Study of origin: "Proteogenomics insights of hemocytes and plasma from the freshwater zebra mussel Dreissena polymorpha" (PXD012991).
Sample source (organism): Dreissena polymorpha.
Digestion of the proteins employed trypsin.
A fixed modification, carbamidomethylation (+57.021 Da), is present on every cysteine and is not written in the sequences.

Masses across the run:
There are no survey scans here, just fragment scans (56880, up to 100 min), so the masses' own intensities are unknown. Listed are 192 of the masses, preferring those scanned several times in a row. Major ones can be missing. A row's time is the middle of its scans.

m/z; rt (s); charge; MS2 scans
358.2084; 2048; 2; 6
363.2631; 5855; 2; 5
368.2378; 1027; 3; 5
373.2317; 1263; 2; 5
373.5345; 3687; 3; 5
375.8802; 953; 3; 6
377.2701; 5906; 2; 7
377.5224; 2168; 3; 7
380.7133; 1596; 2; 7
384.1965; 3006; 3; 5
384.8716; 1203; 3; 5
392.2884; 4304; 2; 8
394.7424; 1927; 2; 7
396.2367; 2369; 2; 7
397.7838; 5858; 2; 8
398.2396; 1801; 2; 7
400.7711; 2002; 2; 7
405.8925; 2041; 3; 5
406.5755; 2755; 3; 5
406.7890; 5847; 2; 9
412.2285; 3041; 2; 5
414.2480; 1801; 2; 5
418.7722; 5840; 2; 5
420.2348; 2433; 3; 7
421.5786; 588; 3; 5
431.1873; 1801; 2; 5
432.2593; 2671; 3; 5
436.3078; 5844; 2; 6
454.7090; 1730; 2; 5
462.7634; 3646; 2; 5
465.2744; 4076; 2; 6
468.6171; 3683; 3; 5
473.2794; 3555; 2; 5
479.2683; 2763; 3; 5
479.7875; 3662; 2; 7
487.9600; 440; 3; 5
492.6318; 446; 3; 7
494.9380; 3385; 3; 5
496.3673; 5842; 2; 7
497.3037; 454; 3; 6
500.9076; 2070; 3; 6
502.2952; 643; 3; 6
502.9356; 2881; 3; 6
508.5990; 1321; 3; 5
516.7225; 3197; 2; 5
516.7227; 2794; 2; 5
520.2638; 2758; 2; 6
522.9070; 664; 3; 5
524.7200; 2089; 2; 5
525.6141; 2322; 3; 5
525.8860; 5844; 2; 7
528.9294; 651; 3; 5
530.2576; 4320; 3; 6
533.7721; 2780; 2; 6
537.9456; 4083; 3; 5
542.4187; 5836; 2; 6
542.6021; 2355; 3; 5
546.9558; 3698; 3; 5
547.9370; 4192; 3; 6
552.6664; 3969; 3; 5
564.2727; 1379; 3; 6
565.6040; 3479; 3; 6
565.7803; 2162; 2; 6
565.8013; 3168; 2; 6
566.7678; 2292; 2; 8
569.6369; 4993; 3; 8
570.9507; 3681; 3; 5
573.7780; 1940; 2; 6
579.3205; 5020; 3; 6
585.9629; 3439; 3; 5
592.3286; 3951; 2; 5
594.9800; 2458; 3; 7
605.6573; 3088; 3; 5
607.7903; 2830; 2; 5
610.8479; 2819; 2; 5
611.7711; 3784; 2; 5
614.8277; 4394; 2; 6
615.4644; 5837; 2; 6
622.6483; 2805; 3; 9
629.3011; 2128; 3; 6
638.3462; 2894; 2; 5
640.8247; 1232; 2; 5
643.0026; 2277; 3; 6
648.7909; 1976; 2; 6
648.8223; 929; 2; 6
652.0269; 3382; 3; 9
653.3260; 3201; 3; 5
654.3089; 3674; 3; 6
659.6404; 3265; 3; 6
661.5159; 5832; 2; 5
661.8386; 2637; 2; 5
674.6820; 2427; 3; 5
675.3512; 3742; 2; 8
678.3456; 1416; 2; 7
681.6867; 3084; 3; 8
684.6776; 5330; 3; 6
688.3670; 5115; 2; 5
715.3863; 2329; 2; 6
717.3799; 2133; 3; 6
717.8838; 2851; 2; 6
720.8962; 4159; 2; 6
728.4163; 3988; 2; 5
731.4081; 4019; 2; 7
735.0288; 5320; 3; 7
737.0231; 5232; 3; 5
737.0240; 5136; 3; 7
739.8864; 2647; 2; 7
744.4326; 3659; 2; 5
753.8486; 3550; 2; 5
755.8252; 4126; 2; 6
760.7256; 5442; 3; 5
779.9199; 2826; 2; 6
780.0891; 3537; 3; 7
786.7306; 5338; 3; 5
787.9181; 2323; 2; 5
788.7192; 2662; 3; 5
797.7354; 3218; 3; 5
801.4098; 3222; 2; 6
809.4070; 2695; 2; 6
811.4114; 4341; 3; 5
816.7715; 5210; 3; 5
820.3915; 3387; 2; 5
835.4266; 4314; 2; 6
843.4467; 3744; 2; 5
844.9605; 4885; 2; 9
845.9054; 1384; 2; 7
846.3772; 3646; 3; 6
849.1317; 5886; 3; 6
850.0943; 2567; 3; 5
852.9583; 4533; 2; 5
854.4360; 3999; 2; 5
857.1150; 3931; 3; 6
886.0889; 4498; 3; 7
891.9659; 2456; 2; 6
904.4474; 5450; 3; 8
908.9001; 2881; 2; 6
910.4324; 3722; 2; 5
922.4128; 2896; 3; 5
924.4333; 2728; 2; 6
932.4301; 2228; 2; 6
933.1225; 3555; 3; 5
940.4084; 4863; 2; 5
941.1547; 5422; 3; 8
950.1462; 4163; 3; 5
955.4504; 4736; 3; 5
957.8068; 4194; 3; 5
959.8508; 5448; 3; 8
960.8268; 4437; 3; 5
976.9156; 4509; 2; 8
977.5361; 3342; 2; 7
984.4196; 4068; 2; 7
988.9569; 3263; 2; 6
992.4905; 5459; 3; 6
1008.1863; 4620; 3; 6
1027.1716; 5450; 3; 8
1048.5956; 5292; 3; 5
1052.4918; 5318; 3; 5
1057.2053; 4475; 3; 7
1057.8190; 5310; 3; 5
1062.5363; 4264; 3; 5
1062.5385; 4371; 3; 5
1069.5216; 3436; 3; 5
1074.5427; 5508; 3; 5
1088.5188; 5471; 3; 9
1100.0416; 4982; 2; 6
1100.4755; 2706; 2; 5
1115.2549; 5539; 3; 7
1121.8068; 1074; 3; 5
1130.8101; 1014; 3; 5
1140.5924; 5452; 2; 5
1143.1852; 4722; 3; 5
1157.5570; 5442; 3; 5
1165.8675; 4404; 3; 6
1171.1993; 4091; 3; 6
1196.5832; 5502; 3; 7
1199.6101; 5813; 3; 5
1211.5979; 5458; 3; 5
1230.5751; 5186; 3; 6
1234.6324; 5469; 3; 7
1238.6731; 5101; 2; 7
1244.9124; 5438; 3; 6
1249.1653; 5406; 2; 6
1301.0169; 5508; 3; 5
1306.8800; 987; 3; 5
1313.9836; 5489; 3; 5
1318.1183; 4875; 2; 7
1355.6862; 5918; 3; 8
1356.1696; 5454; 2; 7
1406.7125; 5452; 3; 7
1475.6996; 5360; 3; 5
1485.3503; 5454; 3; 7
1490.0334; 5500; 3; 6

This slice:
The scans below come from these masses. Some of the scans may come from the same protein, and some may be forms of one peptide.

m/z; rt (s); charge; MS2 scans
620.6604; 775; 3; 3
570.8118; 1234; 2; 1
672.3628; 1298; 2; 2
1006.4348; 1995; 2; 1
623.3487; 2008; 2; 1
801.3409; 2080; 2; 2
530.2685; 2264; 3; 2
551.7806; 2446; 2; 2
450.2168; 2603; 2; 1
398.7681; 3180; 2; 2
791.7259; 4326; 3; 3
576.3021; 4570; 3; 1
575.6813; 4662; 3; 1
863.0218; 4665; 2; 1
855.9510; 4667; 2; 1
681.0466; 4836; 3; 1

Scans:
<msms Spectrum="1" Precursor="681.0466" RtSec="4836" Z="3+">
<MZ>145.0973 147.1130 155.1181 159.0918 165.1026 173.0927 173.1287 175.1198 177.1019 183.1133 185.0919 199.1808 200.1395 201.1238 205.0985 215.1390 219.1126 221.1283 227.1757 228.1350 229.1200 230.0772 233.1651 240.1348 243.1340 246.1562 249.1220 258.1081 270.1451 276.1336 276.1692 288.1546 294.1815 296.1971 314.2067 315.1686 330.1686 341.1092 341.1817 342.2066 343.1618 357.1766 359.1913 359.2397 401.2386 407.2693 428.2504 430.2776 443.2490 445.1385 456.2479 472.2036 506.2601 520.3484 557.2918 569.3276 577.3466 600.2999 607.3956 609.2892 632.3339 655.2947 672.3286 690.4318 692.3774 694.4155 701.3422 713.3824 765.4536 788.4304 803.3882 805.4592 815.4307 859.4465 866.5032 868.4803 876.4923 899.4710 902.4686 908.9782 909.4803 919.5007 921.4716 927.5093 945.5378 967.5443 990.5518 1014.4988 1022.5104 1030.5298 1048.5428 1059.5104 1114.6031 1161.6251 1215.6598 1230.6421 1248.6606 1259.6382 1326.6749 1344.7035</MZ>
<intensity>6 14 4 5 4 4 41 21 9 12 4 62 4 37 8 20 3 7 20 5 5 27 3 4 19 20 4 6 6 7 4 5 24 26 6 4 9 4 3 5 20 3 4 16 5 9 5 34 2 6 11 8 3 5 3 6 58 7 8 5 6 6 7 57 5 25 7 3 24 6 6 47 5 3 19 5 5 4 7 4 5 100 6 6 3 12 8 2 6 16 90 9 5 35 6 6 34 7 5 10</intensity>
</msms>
Labelled peaks: 147.1130 [y(1)+], 294.1815 [y(2)+], 407.2693 [y(3)+], 520.3484 [y(4)+], 694.4155 [y(6)+], 765.4536 [y(7)+], 866.5032 [y(8)+], 967.5443 [y(9)+], 1114.6031 [y(10)+], 1215.6598 [y(11)+], 1344.7035 [y(12)+], 227.1757 [b(2)+], 342.2066 [b(3)+], 456.2479 [b(4)+], 569.3276 [b(5)+], 927.5093 [b(8)+], 276.1692 [y(2)-H2O+], 1326.6749 [y(12)-H2O+], 899.4710 [y(16)-NH3++], 1259.6382 [b(11)-NH3+], 199.1808 [a(2)+], 314.2067 [a(3)+], 428.2504 [a(4)+], 270.1451 [internal SSL-H2O], 288.1546 [internal SSL], 341.1817 [internal KET-H2O], 343.1618 [internal IDN], 359.1913 [internal KET], 401.2386 [internal SSLL], 506.2601 [internal KETF]
Matches: {"IIDNIKETFTTASSLLFK": "very high"}

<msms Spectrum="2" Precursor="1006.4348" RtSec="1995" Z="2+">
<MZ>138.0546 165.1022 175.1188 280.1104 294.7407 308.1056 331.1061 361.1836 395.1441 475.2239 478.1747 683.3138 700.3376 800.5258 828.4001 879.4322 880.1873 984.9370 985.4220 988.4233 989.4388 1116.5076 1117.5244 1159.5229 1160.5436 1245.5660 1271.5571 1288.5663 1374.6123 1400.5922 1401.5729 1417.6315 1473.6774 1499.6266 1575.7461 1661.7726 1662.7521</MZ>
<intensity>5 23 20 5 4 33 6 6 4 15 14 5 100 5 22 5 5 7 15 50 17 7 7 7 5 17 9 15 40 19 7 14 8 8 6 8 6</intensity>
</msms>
Labelled peaks: 175.1188 [y(1)+], 361.1836 [y(3)+], 475.2239 [y(4)+], 700.3376 [y(6)+], 828.4001 [y(7)+], 988.4233 [y(8)+], 1159.5229 [y(9)+], 1288.5663 [y(10)+], 1417.6315 [y(11)+], 308.1056 [b(2)+], 395.1441 [b(3)+], 683.3138 [y(6)-NH3+], 1271.5571 [y(10)-NH3+], 1400.5922 [y(11)-NH3+], 478.1747 [b(4)-H2O+], 280.1104 [a(2)+]
Matches: {"FCSTVEEK[Carbamyl]CQPQNGER": "high"}

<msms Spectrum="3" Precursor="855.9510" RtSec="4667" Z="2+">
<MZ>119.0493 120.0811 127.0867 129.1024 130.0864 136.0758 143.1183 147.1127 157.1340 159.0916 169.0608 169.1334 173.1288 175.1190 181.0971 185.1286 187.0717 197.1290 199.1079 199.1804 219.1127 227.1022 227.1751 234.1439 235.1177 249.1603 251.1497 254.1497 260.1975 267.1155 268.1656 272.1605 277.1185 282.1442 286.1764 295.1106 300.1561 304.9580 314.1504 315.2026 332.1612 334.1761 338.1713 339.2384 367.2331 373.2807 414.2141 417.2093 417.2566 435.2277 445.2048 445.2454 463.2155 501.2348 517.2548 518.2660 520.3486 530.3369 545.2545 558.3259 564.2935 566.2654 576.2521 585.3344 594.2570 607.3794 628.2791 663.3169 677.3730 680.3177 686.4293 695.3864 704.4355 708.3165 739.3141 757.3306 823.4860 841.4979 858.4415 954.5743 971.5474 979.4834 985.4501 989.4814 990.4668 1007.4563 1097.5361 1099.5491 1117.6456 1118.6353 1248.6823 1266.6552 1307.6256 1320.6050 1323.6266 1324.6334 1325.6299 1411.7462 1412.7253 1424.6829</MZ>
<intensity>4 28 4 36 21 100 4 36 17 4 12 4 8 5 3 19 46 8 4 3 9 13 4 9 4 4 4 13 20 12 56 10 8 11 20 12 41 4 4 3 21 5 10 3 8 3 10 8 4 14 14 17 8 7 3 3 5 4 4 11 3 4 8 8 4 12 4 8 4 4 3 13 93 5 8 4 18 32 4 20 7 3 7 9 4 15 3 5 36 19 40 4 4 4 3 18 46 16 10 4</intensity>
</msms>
Labelled peaks: 147.1127 [y(1)+], 260.1975 [y(2)+], 373.2807 [y(3)+], 520.3486 [y(4)+], 607.3794 [y(5)+], 704.4355 [y(6)+], 841.4979 [y(7)+], 954.5743 [y(8)+], 1117.6456 [y(9)+], 1248.6823 [y(10)+], 1411.7462 [y(11)+], 187.0717 [b(2)+], 300.1561 [b(3)+], 463.2155 [b(4)+], 594.2570 [b(5)+], 757.3306 [b(6)+], 1007.4563 [b(8)+], 129.1024 [y(1)-H2O+], 130.0864 [y(1)-NH3+], 686.4293 [y(6)-H2O+], 823.4860 [y(7)-H2O+], 169.0608 [b(2)-H2O+], 282.1442 [b(3)-H2O+], 445.2048 [b(4)-H2O+], 576.2521 [b(5)-H2O+], 739.3141 [b(6)-H2O+], 1320.6050 [b(11)-H2O+], 272.1605 [a(3)+], 435.2277 [a(4)+], 566.2654 [a(5)+], 199.1804 [internal LL-CO], 227.1751 [internal LL], 235.1177 [internal HP], 251.1497 [internal LH], 267.1155 [internal YM-CO], 295.1106 [internal YM], 314.1504 [internal PSF-H2O], 332.1612 [internal PSF], 334.1761 [internal GLY], 414.2141 [internal YLH], 445.2454 [internal PSFL], 545.2545 [internal MYLH], 558.3259 [internal PSFLL], 120.0811 [imm. F], 136.0758 [imm. Y]
Matches: {"EGLYMYLHPSFLLK": "very high"}

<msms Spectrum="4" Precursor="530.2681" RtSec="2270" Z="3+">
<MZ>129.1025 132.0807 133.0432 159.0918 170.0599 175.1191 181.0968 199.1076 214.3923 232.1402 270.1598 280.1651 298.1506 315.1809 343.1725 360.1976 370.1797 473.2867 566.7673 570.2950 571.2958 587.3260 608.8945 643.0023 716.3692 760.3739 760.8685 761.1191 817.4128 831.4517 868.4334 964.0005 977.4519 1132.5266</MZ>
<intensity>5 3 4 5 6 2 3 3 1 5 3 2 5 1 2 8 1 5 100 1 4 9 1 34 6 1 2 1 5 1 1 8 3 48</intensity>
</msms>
Labelled peaks: 175.1191 [y(1)+], 232.1402 [y(2)+], 360.1976 [y(3)+], 473.2867 [y(4)+], 587.3260 [y(5)+], 716.3692 [y(6)+], 817.4128 [y(7)+], 977.4519 [y(8)+], 315.1809 [b(2)+], 343.1725 [y(3)-NH3+], 570.2950 [y(5)-NH3+], 298.1506 [b(2)-NH3+], 133.0432 [imm. C(cam)], 159.0918 [imm. W]
Matches: {"WKPTVCTENIQGR": "very high"}

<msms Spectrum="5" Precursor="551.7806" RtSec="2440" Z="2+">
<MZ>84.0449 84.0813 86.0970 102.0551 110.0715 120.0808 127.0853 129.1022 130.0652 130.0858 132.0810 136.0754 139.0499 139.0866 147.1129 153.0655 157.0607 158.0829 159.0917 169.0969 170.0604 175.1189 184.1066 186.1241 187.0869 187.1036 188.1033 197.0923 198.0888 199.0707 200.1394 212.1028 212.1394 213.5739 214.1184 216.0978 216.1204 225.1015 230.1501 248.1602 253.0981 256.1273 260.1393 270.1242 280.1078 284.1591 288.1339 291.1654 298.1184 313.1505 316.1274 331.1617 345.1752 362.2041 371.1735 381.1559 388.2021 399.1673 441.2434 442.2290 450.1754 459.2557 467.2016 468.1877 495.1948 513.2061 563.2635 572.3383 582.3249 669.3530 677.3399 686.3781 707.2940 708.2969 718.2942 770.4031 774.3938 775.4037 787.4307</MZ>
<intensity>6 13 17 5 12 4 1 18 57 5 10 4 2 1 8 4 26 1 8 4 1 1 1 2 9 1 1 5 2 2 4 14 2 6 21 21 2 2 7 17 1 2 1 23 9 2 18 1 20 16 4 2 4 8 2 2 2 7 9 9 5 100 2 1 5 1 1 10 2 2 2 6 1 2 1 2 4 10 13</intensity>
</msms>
Labelled peaks: 147.1129 [y(1)+], 248.1602 [y(2)+], 362.2041 [y(3)+], 459.2557 [y(4)+], 572.3383 [y(5)+], 686.3781 [y(6)+], 787.4307 [y(7)+], 316.1274 [b(2)+], 129.1022 [y(1)-H2O+], 130.0858 [y(1)-NH3+], 230.1501 [y(2)-H2O+], 345.1752 [y(3)-NH3+], 441.2434 [y(4)-H2O+], 442.2290 [y(4)-NH3+], 669.3530 [y(6)-NH3+], 770.4031 [y(7)-NH3+], 298.1184 [b(2)-H2O+], 399.1673 [b(3)-H2O+], 513.2061 [b(4)-H2O+], 102.0551 [a(1)+], 288.1339 [a(2)+], 184.1066 [internal PN-CO], 188.1033 [internal TN-CO], 198.0888 [internal TN-H2O], 212.1028 [internal PN], 216.0978 [internal TN], 313.1505 [internal PNT], 84.0449 [imm. E-H2O], 84.0813 [imm. K-NH3], 86.0970 [imm. L/I], 159.0917 [imm. W]
Matches: {"EWTNIPNTK": "very high"}

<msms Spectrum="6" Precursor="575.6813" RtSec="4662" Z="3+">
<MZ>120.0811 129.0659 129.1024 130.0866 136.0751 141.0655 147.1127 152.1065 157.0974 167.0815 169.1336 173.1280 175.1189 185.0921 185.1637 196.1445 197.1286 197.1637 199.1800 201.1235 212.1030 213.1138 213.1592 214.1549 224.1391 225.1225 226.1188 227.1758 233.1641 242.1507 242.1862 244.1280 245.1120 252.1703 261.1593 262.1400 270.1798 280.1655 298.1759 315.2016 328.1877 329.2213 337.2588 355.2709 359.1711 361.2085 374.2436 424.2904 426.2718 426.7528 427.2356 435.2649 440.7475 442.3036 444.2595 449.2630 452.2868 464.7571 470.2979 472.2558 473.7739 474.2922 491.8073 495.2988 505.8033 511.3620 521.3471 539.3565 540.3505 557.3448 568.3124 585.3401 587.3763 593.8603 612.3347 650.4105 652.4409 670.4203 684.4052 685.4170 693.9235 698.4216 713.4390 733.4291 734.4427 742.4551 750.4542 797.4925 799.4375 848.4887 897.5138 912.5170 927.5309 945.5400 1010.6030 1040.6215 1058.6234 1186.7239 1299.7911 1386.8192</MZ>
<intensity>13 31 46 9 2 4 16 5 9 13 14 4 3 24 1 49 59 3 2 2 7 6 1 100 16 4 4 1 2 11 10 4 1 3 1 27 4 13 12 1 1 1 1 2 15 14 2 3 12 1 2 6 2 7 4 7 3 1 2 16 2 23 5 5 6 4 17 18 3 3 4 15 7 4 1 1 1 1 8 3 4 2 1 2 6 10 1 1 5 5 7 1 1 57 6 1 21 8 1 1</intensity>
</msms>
Labelled peaks: 147.1127 [y(1)+], 262.1400 [y(2)+], 361.2085 [y(3)+], 474.2922 [y(4)+], 587.3763 [y(5)+], 734.4427 [y(6)+], 848.4887 [y(7)+], 945.5400 [y(8)+], 1058.6234 [y(9)+], 1186.7239 [y(10)+], 593.8603 [y(10)++], 1299.7911 [y(11)+], 650.4105 [y(11)++], 1386.8192 [y(12)+], 693.9235 [y(12)++], 742.4551 [y(13)++], 495.2988 [y(13)+++], 242.1507 [b(2)+], 129.1024 [y(1)-H2O+], 130.0866 [y(1)-NH3+], 244.1280 [y(2)-H2O+], 245.1120 [y(2)-NH3+], 927.5309 [y(8)-H2O+], 464.7571 [y(8)-NH3++], 1040.6215 [y(9)-H2O+], 585.3401 [y(10)-NH3++], 685.4170 [y(12)-NH3++], 733.4291 [y(13)-H2O++], 224.1391 [b(2)-H2O+], 225.1225 [b(2)-NH3+], 214.1549 [a(2)+], 157.0974 [internal PS-CO], 167.0815 [internal PS-H2O], 173.1280 [internal SI-CO], 185.0921 [internal PS], 185.1637 [internal LV-CO], 199.1800 [internal IL-CO], 201.1235 [internal SI], 212.1030 [internal PN], 213.1592 [internal LV], 227.1758 [internal IL], 233.1641 [internal FI-CO], 242.1862 [internal IK], 261.1593 [internal FI], 280.1655 [internal IPS-H2O], 298.1759 [internal IPS], 328.1877 [internal LVD], 329.2213 [internal SIK], 355.2709 [internal IKL], 359.1711 [internal PNF], 374.2436 [internal FIL], 426.2718 [internal PSIK], 442.3036 [internal SIKL], 472.2558 [internal LPNF], 539.3565 [internal PSIKL], 684.4052 [internal PNFILV], 120.0811 [imm. F]
Matches: {"QIPSIKLPNFILVDK": "very high"}

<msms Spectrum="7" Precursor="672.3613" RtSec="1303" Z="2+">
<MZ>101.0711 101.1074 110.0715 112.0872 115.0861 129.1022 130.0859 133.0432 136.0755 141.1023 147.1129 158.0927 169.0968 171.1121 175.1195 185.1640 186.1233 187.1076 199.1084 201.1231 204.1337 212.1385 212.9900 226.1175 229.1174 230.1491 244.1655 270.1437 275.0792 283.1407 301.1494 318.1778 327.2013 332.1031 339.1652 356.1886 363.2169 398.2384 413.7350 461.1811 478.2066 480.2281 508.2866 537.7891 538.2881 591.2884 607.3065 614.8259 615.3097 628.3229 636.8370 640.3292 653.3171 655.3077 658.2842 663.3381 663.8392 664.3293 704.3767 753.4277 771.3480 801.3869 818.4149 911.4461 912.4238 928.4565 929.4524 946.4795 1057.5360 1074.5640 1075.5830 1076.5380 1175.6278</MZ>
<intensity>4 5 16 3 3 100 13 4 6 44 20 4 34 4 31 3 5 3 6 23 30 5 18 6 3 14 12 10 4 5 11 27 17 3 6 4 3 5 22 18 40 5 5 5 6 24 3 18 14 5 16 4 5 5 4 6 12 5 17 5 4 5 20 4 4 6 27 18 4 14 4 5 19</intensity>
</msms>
Labelled peaks: 147.1129 [y(1)+], 204.1337 [y(2)+], 318.1778 [y(3)+], 478.2066 [y(4)+], 591.2884 [y(5)+], 704.3767 [y(6)+], 818.4149 [y(7)+], 946.4795 [y(8)+], 1074.5640 [y(9)+], 537.7891 [y(9)++], 1175.6278 [y(10)+], 636.8370 [y(11)++], 169.0968 [b(2)+], 270.1437 [b(3)+], 398.2384 [b(4)+], 640.3292 [b(6)+], 753.4277 [b(7)+], 129.1022 [y(1)-H2O+], 130.0859 [y(1)-NH3+], 186.1233 [y(2)-H2O+], 187.1076 [y(2)-NH3+], 301.1494 [y(3)-NH3+], 461.1811 [y(4)-NH3+], 801.3869 [y(7)-NH3+], 929.4524 [y(8)-NH3+], 1057.5360 [y(9)-NH3+], 628.3229 [y(11)-NH3++], 508.2866 [b(5)-H2O+], 141.1023 [a(2)+], 663.8392 [precursor-NH3++], 171.1121 [internal PT-CO], 199.1084 [internal PT], 212.1385 [internal TK-H2O], 230.1491 [internal TK], 275.0792 [internal CN], 327.2013 [internal PTK], 332.1031 [internal CNG], 101.0711 [imm. Q], 101.1074 [imm. K], 133.0432 [imm. C(cam)], 538.2881 [y(9)++ 13C]
Matches: {"APTKQNLLCNGK": "very high"}

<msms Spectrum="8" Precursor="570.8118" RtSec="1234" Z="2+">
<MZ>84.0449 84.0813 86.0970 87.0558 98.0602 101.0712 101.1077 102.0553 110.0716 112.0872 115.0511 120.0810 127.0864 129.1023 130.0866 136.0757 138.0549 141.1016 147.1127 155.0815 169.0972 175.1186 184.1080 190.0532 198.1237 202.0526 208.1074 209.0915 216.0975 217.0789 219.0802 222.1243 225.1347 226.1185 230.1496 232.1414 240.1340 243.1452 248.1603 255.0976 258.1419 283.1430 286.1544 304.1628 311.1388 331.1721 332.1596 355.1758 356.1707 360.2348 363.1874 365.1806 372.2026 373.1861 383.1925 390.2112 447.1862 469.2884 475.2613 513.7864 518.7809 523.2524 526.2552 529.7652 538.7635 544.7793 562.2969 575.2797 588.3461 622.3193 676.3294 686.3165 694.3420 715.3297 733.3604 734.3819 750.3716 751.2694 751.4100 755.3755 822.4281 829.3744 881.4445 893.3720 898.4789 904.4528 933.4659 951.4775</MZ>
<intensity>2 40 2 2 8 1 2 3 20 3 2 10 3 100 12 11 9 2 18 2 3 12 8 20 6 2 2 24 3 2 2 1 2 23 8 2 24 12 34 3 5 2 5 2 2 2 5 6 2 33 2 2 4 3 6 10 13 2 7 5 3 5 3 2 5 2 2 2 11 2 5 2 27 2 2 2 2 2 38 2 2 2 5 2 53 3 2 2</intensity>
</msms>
Labelled peaks: 175.1186 [y(1)+], 232.1414 [y(2)+], 360.2348 [y(3)+], 475.2613 [y(4)+], 588.3461 [y(5)+], 751.4100 [y(6)+], 898.4789 [y(7)+], 513.7864 [y(8)++], 243.1452 [b(2)+], 390.2112 [b(3)+], 734.3819 [y(6)-NH3+], 881.4445 [y(7)-NH3+], 225.1347 [b(2)-H2O+], 226.1185 [b(2)-NH3+], 372.2026 [b(3)-H2O+], 373.1861 [b(3)-NH3+], 87.0558 [a(1)+], 562.2969 [precursor-NH3++], 84.0813 [imm. K-NH3], 86.0970 [imm. L/I], 101.1077 [imm. K], 112.0872 [imm. R-NH3], 120.0810 [imm. F], 136.0757 [imm. Y]
Matches: {"NKFYLDKGR": "very high"}

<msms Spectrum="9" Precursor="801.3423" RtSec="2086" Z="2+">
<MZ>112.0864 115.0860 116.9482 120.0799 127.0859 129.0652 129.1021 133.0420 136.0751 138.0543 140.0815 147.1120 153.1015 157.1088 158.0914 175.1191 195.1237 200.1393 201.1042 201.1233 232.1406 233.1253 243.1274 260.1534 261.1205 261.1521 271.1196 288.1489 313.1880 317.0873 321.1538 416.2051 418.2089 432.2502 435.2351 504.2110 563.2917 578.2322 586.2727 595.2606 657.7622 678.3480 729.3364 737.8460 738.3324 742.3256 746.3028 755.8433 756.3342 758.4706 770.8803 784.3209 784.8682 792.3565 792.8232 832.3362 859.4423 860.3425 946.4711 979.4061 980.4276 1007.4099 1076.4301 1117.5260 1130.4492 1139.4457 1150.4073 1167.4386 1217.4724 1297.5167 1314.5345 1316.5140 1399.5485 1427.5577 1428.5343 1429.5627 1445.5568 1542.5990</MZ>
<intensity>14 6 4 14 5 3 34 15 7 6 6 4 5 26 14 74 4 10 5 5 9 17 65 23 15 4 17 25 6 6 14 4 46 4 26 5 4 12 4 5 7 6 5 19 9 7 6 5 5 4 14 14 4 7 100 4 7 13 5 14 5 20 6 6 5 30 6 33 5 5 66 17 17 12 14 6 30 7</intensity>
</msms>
Labelled peaks: 175.1191 [y(1)+], 435.2351 [y(3)+], 595.2606 [y(4)+], 742.3256 [y(5)+], 1130.4492 [y(8)+], 1217.4724 [y(9)+], 1314.5345 [y(10)+], 657.7622 [y(10)++], 1445.5568 [y(11)+], 288.1489 [b(2)+], 586.2727 [b(5)+], 746.3028 [b(6)+], 860.3425 [b(7)+], 1007.4099 [b(8)+], 504.2110 [b(8)++], 1167.4386 [b(9)+], 1427.5577 [b(11)+], 157.1088 [y(1)-H2O+], 158.0914 [y(1)-NH3+], 321.1538 [y(2)-NH3+], 418.2089 [y(3)-NH3+], 578.2322 [y(4)-NH3+], 1297.5167 [y(10)-NH3+], 1428.5343 [y(11)-NH3+], 271.1196 [b(2)-NH3+], 1150.4073 [b(9)-NH3+], 260.1534 [a(2)+], 1139.4457 [a(9)+], 792.8232 [precursor-NH3++], 233.1253 [internal PY-CO], 261.1205 [internal PY], 112.0864 [imm. R-NH3], 120.0799 [imm. F], 133.0420 [imm. C(cam)], 136.0751 [imm. Y]
Matches: {"RMPSNCNFCPYR": "very high"}

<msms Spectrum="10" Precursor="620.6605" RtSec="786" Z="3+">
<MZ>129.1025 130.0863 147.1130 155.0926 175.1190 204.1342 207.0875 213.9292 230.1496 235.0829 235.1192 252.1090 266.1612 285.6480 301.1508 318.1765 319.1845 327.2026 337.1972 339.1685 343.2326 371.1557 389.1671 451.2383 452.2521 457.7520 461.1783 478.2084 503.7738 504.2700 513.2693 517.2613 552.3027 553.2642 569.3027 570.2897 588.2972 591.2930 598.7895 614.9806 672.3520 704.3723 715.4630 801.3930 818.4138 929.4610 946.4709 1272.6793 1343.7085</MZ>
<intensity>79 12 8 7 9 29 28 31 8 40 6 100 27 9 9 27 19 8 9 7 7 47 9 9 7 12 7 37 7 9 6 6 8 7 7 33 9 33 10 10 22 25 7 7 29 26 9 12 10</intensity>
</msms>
Against scan 7, the neutral mass is about 516.25 Da heavier. The peaks in common include that scan's y(1)+, y(2)+, y(3)+, y(4)+, y(5)+, y(6)+, y(7)+ and y(8)+.
Labelled peaks: 147.1130 [y(1)+], 204.1342 [y(2)+], 318.1765 [y(3)+], 478.2084 [y(4)+], 591.2930 [y(5)+], 704.3723 [y(6)+], 818.4138 [y(7)+], 946.4709 [y(8)+], 1272.6793 [y(11)+], 1343.7085 [y(12)+], 672.3520 [y(12)++], 252.1090 [b(2)+], 389.1671 [b(3)+], 517.2613 [b(4)+], 588.2972 [b(5)+], 457.7520 [b(8)++], 129.1025 [y(1)-H2O+], 130.0863 [y(1)-NH3+], 301.1508 [y(3)-NH3+], 461.1783 [y(4)-NH3+], 801.3930 [y(7)-NH3+], 929.4610 [y(8)-NH3+], 235.0829 [b(2)-NH3+], 371.1557 [b(3)-H2O+], 570.2897 [b(5)-H2O+], 285.6480 [b(5)-H2O++], 513.2693 [b(9)-NH3++], 614.9806 [precursor-NH3+++], 230.1496 [internal TK], 266.1612 [internal HK], 327.2026 [internal PTK], 337.1972 [internal HKA], 451.2383 [internal NHKA], 569.3027 [internal PTKQN]
Matches: {"HNHKAPTKQNLLCNGK": "very high"}

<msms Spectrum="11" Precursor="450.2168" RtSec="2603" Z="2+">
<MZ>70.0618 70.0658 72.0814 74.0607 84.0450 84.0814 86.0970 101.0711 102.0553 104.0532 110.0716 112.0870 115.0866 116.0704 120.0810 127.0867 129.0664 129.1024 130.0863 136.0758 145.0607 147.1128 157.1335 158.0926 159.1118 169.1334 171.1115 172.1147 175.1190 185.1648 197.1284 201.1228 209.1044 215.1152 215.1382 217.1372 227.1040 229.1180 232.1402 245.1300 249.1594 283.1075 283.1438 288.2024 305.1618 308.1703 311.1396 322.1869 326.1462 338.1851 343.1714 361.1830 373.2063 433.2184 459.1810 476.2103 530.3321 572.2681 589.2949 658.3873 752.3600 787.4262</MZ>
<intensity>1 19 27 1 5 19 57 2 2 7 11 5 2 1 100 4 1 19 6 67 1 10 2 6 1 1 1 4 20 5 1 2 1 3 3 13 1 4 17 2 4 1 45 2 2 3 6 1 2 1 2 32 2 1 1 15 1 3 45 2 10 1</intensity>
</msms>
Labelled peaks: 175.1190 [y(1)+], 232.1402 [y(2)+], 361.1830 [y(3)+], 476.2103 [y(4)+], 589.2949 [y(5)+], 752.3600 [y(6)+], 311.1396 [b(2)+], 158.0926 [y(1)-NH3+], 215.1152 [y(2)-NH3+], 343.1714 [y(3)-H2O+], 459.1810 [y(4)-NH3+], 572.2681 [y(5)-NH3+], 283.1438 [a(2)+], 201.1228 [internal LD-CO], 229.1180 [internal LD], 84.0450 [imm. E-H2O], 86.0970 [imm. L/I], 102.0553 [imm. E], 112.0870 [imm. R-NH3], 120.0810 [imm. F], 136.0758 [imm. Y]
Matches: {"FYLDEGR": "very high"}

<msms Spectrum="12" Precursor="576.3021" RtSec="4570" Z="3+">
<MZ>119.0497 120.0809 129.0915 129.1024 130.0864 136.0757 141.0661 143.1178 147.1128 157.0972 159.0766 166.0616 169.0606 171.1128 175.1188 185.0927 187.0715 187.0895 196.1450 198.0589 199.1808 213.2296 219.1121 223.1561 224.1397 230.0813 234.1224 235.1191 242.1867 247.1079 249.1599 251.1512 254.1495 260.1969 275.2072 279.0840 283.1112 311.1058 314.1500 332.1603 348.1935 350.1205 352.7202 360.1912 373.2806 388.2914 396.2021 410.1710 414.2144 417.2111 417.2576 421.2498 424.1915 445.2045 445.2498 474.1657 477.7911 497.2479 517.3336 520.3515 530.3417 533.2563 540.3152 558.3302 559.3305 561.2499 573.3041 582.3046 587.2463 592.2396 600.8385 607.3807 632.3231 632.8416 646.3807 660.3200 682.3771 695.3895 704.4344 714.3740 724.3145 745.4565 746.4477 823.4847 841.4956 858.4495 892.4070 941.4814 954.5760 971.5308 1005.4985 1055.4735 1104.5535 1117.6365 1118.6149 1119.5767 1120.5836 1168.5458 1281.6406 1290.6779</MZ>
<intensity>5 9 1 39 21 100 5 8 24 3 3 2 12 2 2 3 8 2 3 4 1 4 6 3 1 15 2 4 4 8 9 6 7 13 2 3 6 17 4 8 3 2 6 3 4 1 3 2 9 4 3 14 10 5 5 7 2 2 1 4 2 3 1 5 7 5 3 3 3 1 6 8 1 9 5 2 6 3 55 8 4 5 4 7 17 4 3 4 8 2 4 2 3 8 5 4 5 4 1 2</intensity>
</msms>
Against scan 3, the neutral mass is about 16.00 Da heavier. The peaks in common include scan 3's y(2)+, y(3)+, y(4)+, y(5)+, y(6)+, y(7)+, y(8)+ and y(9)+.
Labelled peaks: 147.1128 [y(1)+], 260.1969 [y(2)+], 373.2806 [y(3)+], 520.3515 [y(4)+], 607.3807 [y(5)+], 704.4344 [y(6)+], 352.7202 [y(6)++], 841.4956 [y(7)+], 421.2498 [y(7)++], 954.5760 [y(8)+], 477.7911 [y(8)++], 1117.6365 [y(9)+], 632.8416 [y(10)++], 714.3740 [y(11)++], 187.0715 [b(2)+], 129.1024 [y(1)-H2O+], 130.0864 [y(1)-NH3+], 242.1867 [y(2)-H2O+], 823.4847 [y(7)-H2O+], 600.8385 [y(10)-CH4SO++], 682.3771 [y(11)-CH4SO++], 169.0606 [b(2)-H2O+], 445.2045 [b(4)-H2O+], 592.2396 [b(5)-H2O+], 159.0766 [a(2)+], 143.1178 [internal GL-CO], 157.0972 [internal PS-CO], 171.1128 [internal GL], 185.0927 [internal PS], 223.1561 [internal LH-CO], 235.1191 [internal HP], 251.1512 [internal LH], 283.1112 [internal YM[Oxidation]-CO], 311.1058 [internal YM[Oxidation]], 314.1500 [internal PSF-H2O], 332.1603 [internal PSF], 348.1935 [internal SFL], 414.2144 [internal YLH], 424.1915 [internal LYM[Oxidation]], 474.1657 [internal YM[Oxidation]Y], 558.3302 [internal PSFLL], 561.2499 [internal M[Oxidation]YLH], 120.0809 [imm. F], 136.0757 [imm. Y]
Matches: {"EGLYM[Oxidation]YLHPSFLLK": "very high"}

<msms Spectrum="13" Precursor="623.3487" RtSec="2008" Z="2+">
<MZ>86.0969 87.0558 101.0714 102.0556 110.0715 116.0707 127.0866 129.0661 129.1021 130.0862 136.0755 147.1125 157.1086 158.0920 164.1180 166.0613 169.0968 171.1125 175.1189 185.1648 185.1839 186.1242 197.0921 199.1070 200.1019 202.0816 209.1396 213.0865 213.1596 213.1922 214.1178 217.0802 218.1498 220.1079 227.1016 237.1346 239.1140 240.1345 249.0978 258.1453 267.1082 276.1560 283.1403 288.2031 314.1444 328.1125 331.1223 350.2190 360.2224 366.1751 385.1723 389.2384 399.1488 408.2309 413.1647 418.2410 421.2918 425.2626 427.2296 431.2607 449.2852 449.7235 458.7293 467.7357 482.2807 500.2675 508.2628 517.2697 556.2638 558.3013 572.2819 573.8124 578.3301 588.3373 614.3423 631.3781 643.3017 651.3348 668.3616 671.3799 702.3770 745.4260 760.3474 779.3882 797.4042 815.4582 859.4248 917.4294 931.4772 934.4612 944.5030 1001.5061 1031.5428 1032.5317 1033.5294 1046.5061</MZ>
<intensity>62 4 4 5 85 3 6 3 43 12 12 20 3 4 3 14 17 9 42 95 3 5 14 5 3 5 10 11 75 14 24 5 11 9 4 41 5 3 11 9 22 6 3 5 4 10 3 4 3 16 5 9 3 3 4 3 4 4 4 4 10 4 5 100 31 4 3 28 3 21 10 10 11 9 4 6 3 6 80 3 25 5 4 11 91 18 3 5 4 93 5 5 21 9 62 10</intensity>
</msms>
Labelled peaks: 175.1189 [y(1)+], 288.2031 [y(2)+], 425.2626 [y(3)+], 482.2807 [y(4)+], 668.3616 [y(5)+], 797.4042 [y(6)+], 934.4612 [y(7)+], 467.7357 [y(7)++], 1033.5294 [y(8)+], 517.2697 [y(8)++], 573.8124 [y(9)++], 213.1596 [b(2)+], 449.2852 [b(4)+], 578.3301 [b(5)+], 157.1086 [y(1)-H2O+], 158.0920 [y(1)-NH3+], 408.2309 [y(3)-NH3+], 651.3348 [y(5)-NH3+], 779.3882 [y(6)-H2O+], 917.4294 [y(7)-NH3+], 458.7293 [y(7)-H2O++], 508.2628 [y(8)-H2O++], 185.1648 [a(2)+], 421.2918 [a(4)+], 614.3423 [precursor-H2O++], 209.1396 [internal VH-CO], 237.1346 [internal VH], 239.1140 [internal HE-CO], 249.0978 [internal HE-H2O], 267.1082 [internal HE], 350.2190 [internal IVH], 366.1751 [internal VHE], 86.0969 [imm. L/I], 102.0556 [imm. E], 110.0715 [imm. H]
Matches: {"VIVHEWGHLR": "very high"}

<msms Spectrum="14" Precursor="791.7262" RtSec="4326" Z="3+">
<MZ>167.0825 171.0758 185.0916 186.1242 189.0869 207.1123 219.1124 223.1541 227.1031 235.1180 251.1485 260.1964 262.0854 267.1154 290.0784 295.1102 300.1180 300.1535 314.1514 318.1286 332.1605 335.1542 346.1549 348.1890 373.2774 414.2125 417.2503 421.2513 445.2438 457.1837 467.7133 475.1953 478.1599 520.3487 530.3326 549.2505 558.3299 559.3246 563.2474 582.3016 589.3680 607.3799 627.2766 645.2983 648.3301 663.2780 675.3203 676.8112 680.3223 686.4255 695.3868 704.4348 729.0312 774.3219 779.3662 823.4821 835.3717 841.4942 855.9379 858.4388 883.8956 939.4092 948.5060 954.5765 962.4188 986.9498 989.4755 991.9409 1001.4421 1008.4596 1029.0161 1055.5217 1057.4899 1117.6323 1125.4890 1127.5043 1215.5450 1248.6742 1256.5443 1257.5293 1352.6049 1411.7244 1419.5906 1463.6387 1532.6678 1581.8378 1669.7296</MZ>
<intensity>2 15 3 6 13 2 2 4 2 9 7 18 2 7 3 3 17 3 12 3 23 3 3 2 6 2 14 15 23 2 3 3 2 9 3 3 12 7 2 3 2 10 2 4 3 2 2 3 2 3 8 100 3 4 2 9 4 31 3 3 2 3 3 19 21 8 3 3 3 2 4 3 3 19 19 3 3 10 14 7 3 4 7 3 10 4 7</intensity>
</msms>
Against scan 3, this peptide measures about 662.27 Da heavier. Recurring here: scan 3's y(4)+, y(5)+, y(6)+, y(7)+, y(8)+, y(9)+, y(10)+ and y(11)+. Moved by the same mass: that scan's b(3)+ to 962.4188 (b(9)+ here), b(4)+ to 1125.4890 (b(10)+ here), b(6)+ to 1419.5906 (b(12)+ here), b(8)+ to 1669.7296 (b(14)+ here).
Labelled peaks: 260.1964 [y(2)+], 373.2774 [y(3)+], 520.3487 [y(4)+], 607.3799 [y(5)+], 704.4348 [y(6)+], 841.4942 [y(7)+], 421.2513 [y(7)++], 954.5765 [y(8)+], 1117.6323 [y(9)+], 559.3246 [y(9)++], 1248.6742 [y(10)+], 1411.7244 [y(11)+], 1581.8378 [y(13)+], 855.9379 [y(14)++], 948.5060 [y(16)++], 729.0312 [y(18)+++], 189.0869 [b(2)+], 318.1286 [b(3)+], 478.1599 [b(4)+], 663.2780 [b(6)+], 962.4188 [b(9)+], 1125.4890 [b(10)+], 563.2474 [b(10)++], 1419.5906 [b(12)+], 1532.6678 [b(13)+], 1669.7296 [b(14)+], 835.3717 [b(14)++], 883.8956 [b(15)++], 1057.4899 [b(18)++], 589.3680 [y(5)-H2O+], 686.4255 [y(6)-H2O+], 823.4821 [y(7)-H2O+], 171.0758 [b(2)-H2O+], 300.1180 [b(3)-H2O+], 991.9409 [b(17)-H2O++], 167.0825 [internal PS-H2O], 185.0916 [internal PS], 186.1242 [internal GK], 223.1541 [internal LH-CO], 235.1180 [internal HP], 251.1485 [internal LH], 262.0854 [internal EC-CO], 267.1154 [internal YM-CO], 290.0784 [internal EC], 295.1102 [internal YM], 300.1535 [internal EGL], 314.1514 [internal PSF-H2O], 332.1605 [internal PSF], 346.1549 [internal CGK], 348.1890 [internal SFL], 414.2125 [internal YLH], 445.2438 [internal PSFL], 475.1953 [internal ECGK], 558.3299 [internal PSFLL]
Matches: {"STECGKEGLYMYLHPSFLLK": "very high"}

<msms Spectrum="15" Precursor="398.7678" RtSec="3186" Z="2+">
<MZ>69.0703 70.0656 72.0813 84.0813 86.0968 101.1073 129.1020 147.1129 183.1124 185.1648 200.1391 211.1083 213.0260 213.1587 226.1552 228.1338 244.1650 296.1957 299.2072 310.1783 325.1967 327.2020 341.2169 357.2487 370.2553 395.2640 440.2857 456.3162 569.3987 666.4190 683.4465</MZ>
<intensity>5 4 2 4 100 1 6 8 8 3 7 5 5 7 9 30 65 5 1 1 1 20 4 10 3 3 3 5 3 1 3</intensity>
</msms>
Labelled peaks: 147.1129 [y(1)+], 244.1650 [y(2)+], 357.2487 [y(3)+], 456.3162 [y(4)+], 569.3987 [y(5)+], 683.4465 [y(6)+], 228.1338 [b(2)+], 341.2169 [b(3)+], 440.2857 [b(4)+], 129.1020 [y(1)-H2O+], 226.1552 [y(2)-H2O+], 666.4190 [y(6)-NH3+], 211.1083 [b(2)-NH3+], 200.1391 [a(2)+], 185.1648 [internal IV-CO], 213.1587 [internal IV], 327.2020 [internal NIV], 70.0656 [imm. P], 72.0813 [imm. V], 84.0813 [imm. K-NH3], 86.0968 [imm. L/I], 101.1073 [imm. K]
Matches: {"INIVIPK": "very high"}

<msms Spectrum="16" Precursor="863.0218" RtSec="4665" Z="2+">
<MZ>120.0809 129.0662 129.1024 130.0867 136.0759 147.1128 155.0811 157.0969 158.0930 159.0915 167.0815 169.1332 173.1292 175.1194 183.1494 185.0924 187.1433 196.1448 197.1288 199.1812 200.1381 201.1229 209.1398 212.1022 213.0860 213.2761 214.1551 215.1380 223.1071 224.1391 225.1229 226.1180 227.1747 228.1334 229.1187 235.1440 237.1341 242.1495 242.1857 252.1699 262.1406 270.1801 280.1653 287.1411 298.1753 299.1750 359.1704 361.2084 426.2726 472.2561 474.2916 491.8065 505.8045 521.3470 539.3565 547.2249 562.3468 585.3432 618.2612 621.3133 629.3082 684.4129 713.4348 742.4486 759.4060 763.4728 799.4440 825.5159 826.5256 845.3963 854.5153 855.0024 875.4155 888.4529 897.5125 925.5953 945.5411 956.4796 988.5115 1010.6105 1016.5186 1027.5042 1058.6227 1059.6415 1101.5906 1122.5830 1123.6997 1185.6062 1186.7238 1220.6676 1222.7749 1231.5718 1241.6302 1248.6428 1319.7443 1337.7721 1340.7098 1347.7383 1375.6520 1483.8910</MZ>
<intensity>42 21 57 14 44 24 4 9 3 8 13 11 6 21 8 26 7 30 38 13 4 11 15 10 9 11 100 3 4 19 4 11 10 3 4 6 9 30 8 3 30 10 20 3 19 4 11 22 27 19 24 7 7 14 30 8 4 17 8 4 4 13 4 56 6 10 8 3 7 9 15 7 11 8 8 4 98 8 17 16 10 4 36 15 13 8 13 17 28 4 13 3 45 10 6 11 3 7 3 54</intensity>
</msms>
The same neutral mass as scan 6, at another charge and at about the same time. Shared peaks include that scan's y(1)+, y(2)+, y(3)+, y(4)+, y(8)+, y(9)+, y(10)+ and y(13)++.
Labelled peaks: 147.1128 [y(1)+], 262.1406 [y(2)+], 361.2084 [y(3)+], 474.2916 [y(4)+], 945.5411 [y(8)+], 1058.6227 [y(9)+], 1186.7238 [y(10)+], 1483.8910 [y(13)+], 742.4486 [y(13)++], 242.1495 [b(2)+], 129.1024 [y(1)-H2O+], 130.0867 [y(1)-NH3+], 224.1391 [b(2)-H2O+], 225.1229 [b(2)-NH3+], 763.4728 [b(7)-NH3+], 214.1551 [a(2)+], 854.5153 [precursor-NH3++], 280.1653 [internal IPS-H2O], 298.1753 [internal IPS], 359.1704 [internal PNF], 426.2726 [internal PSIK], 472.2561 [internal LPNF], 539.3565 [internal PSIKL], 585.3432 [internal PNFIL], 684.4129 [internal PNFILV], 120.0809 [imm. F]
Matches: {"QIPSIKLPNFILVDK": "very high"}

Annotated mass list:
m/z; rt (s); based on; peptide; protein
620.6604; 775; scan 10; HNHKAPTKQNLLCNGK; VWFA domain-containing protein (A0A9D4JKC9)
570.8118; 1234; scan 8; NKFYLDKGR; VWFA domain-containing protein (A0A9D4JKC9)
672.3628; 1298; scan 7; APTKQNLLCNGK; VWFA domain-containing protein (A0A9D4JKC9)
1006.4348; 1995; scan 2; FCSTVEEK[Carbamyl]CQPQNGER; VWFA domain-containing protein (A0A9D4JKC9)
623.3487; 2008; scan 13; VIVHEWGHLR; VWFA domain-containing protein (A0A9D4JKC9)
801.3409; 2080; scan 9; RMPSNCNFCPYR; VWFA domain-containing protein (A0A9D4JKC9)
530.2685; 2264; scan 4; WKPTVCTENIQGR; VWFA domain-containing protein (A0A9D4JKC9)
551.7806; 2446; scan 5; EWTNIPNTK; VWFA domain-containing protein (A0A9D4JKC9)
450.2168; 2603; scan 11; FYLDEGR; a variant or close relative of VWFA domain-containing protein (A0A9D4JKC9)
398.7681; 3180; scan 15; INIVIPK; VWFA domain-containing protein (A0A9D4JKC9)
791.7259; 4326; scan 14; STECGKEGLYMYLHPSFLLK; VWFA domain-containing protein (A0A9D4JKC9)
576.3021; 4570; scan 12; EGLYM[Oxidation]YLHPSFLLK; VWFA domain-containing protein (A0A9D4JKC9)
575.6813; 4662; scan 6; QIPSIKLPNFILVDK; VWFA domain-containing protein (A0A9D4JKC9)
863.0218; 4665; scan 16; QIPSIKLPNFILVDK; VWFA domain-containing protein (A0A9D4JKC9)
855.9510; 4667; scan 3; EGLYMYLHPSFLLK; VWFA domain-containing protein (A0A9D4JKC9)
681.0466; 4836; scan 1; IIDNIKETFTTASSLLFK; VWFA domain-containing protein (A0A9D4JKC9)

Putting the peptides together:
- Scans 1, 2, 3, 4, 5, 6, 7, 8, 9, 10, 11, 12, 13, 14, 15 and 16: 14 peptides of VWFA domain-containing protein (DPMN_143807, A0A9D4JKC9) or of its close relatives.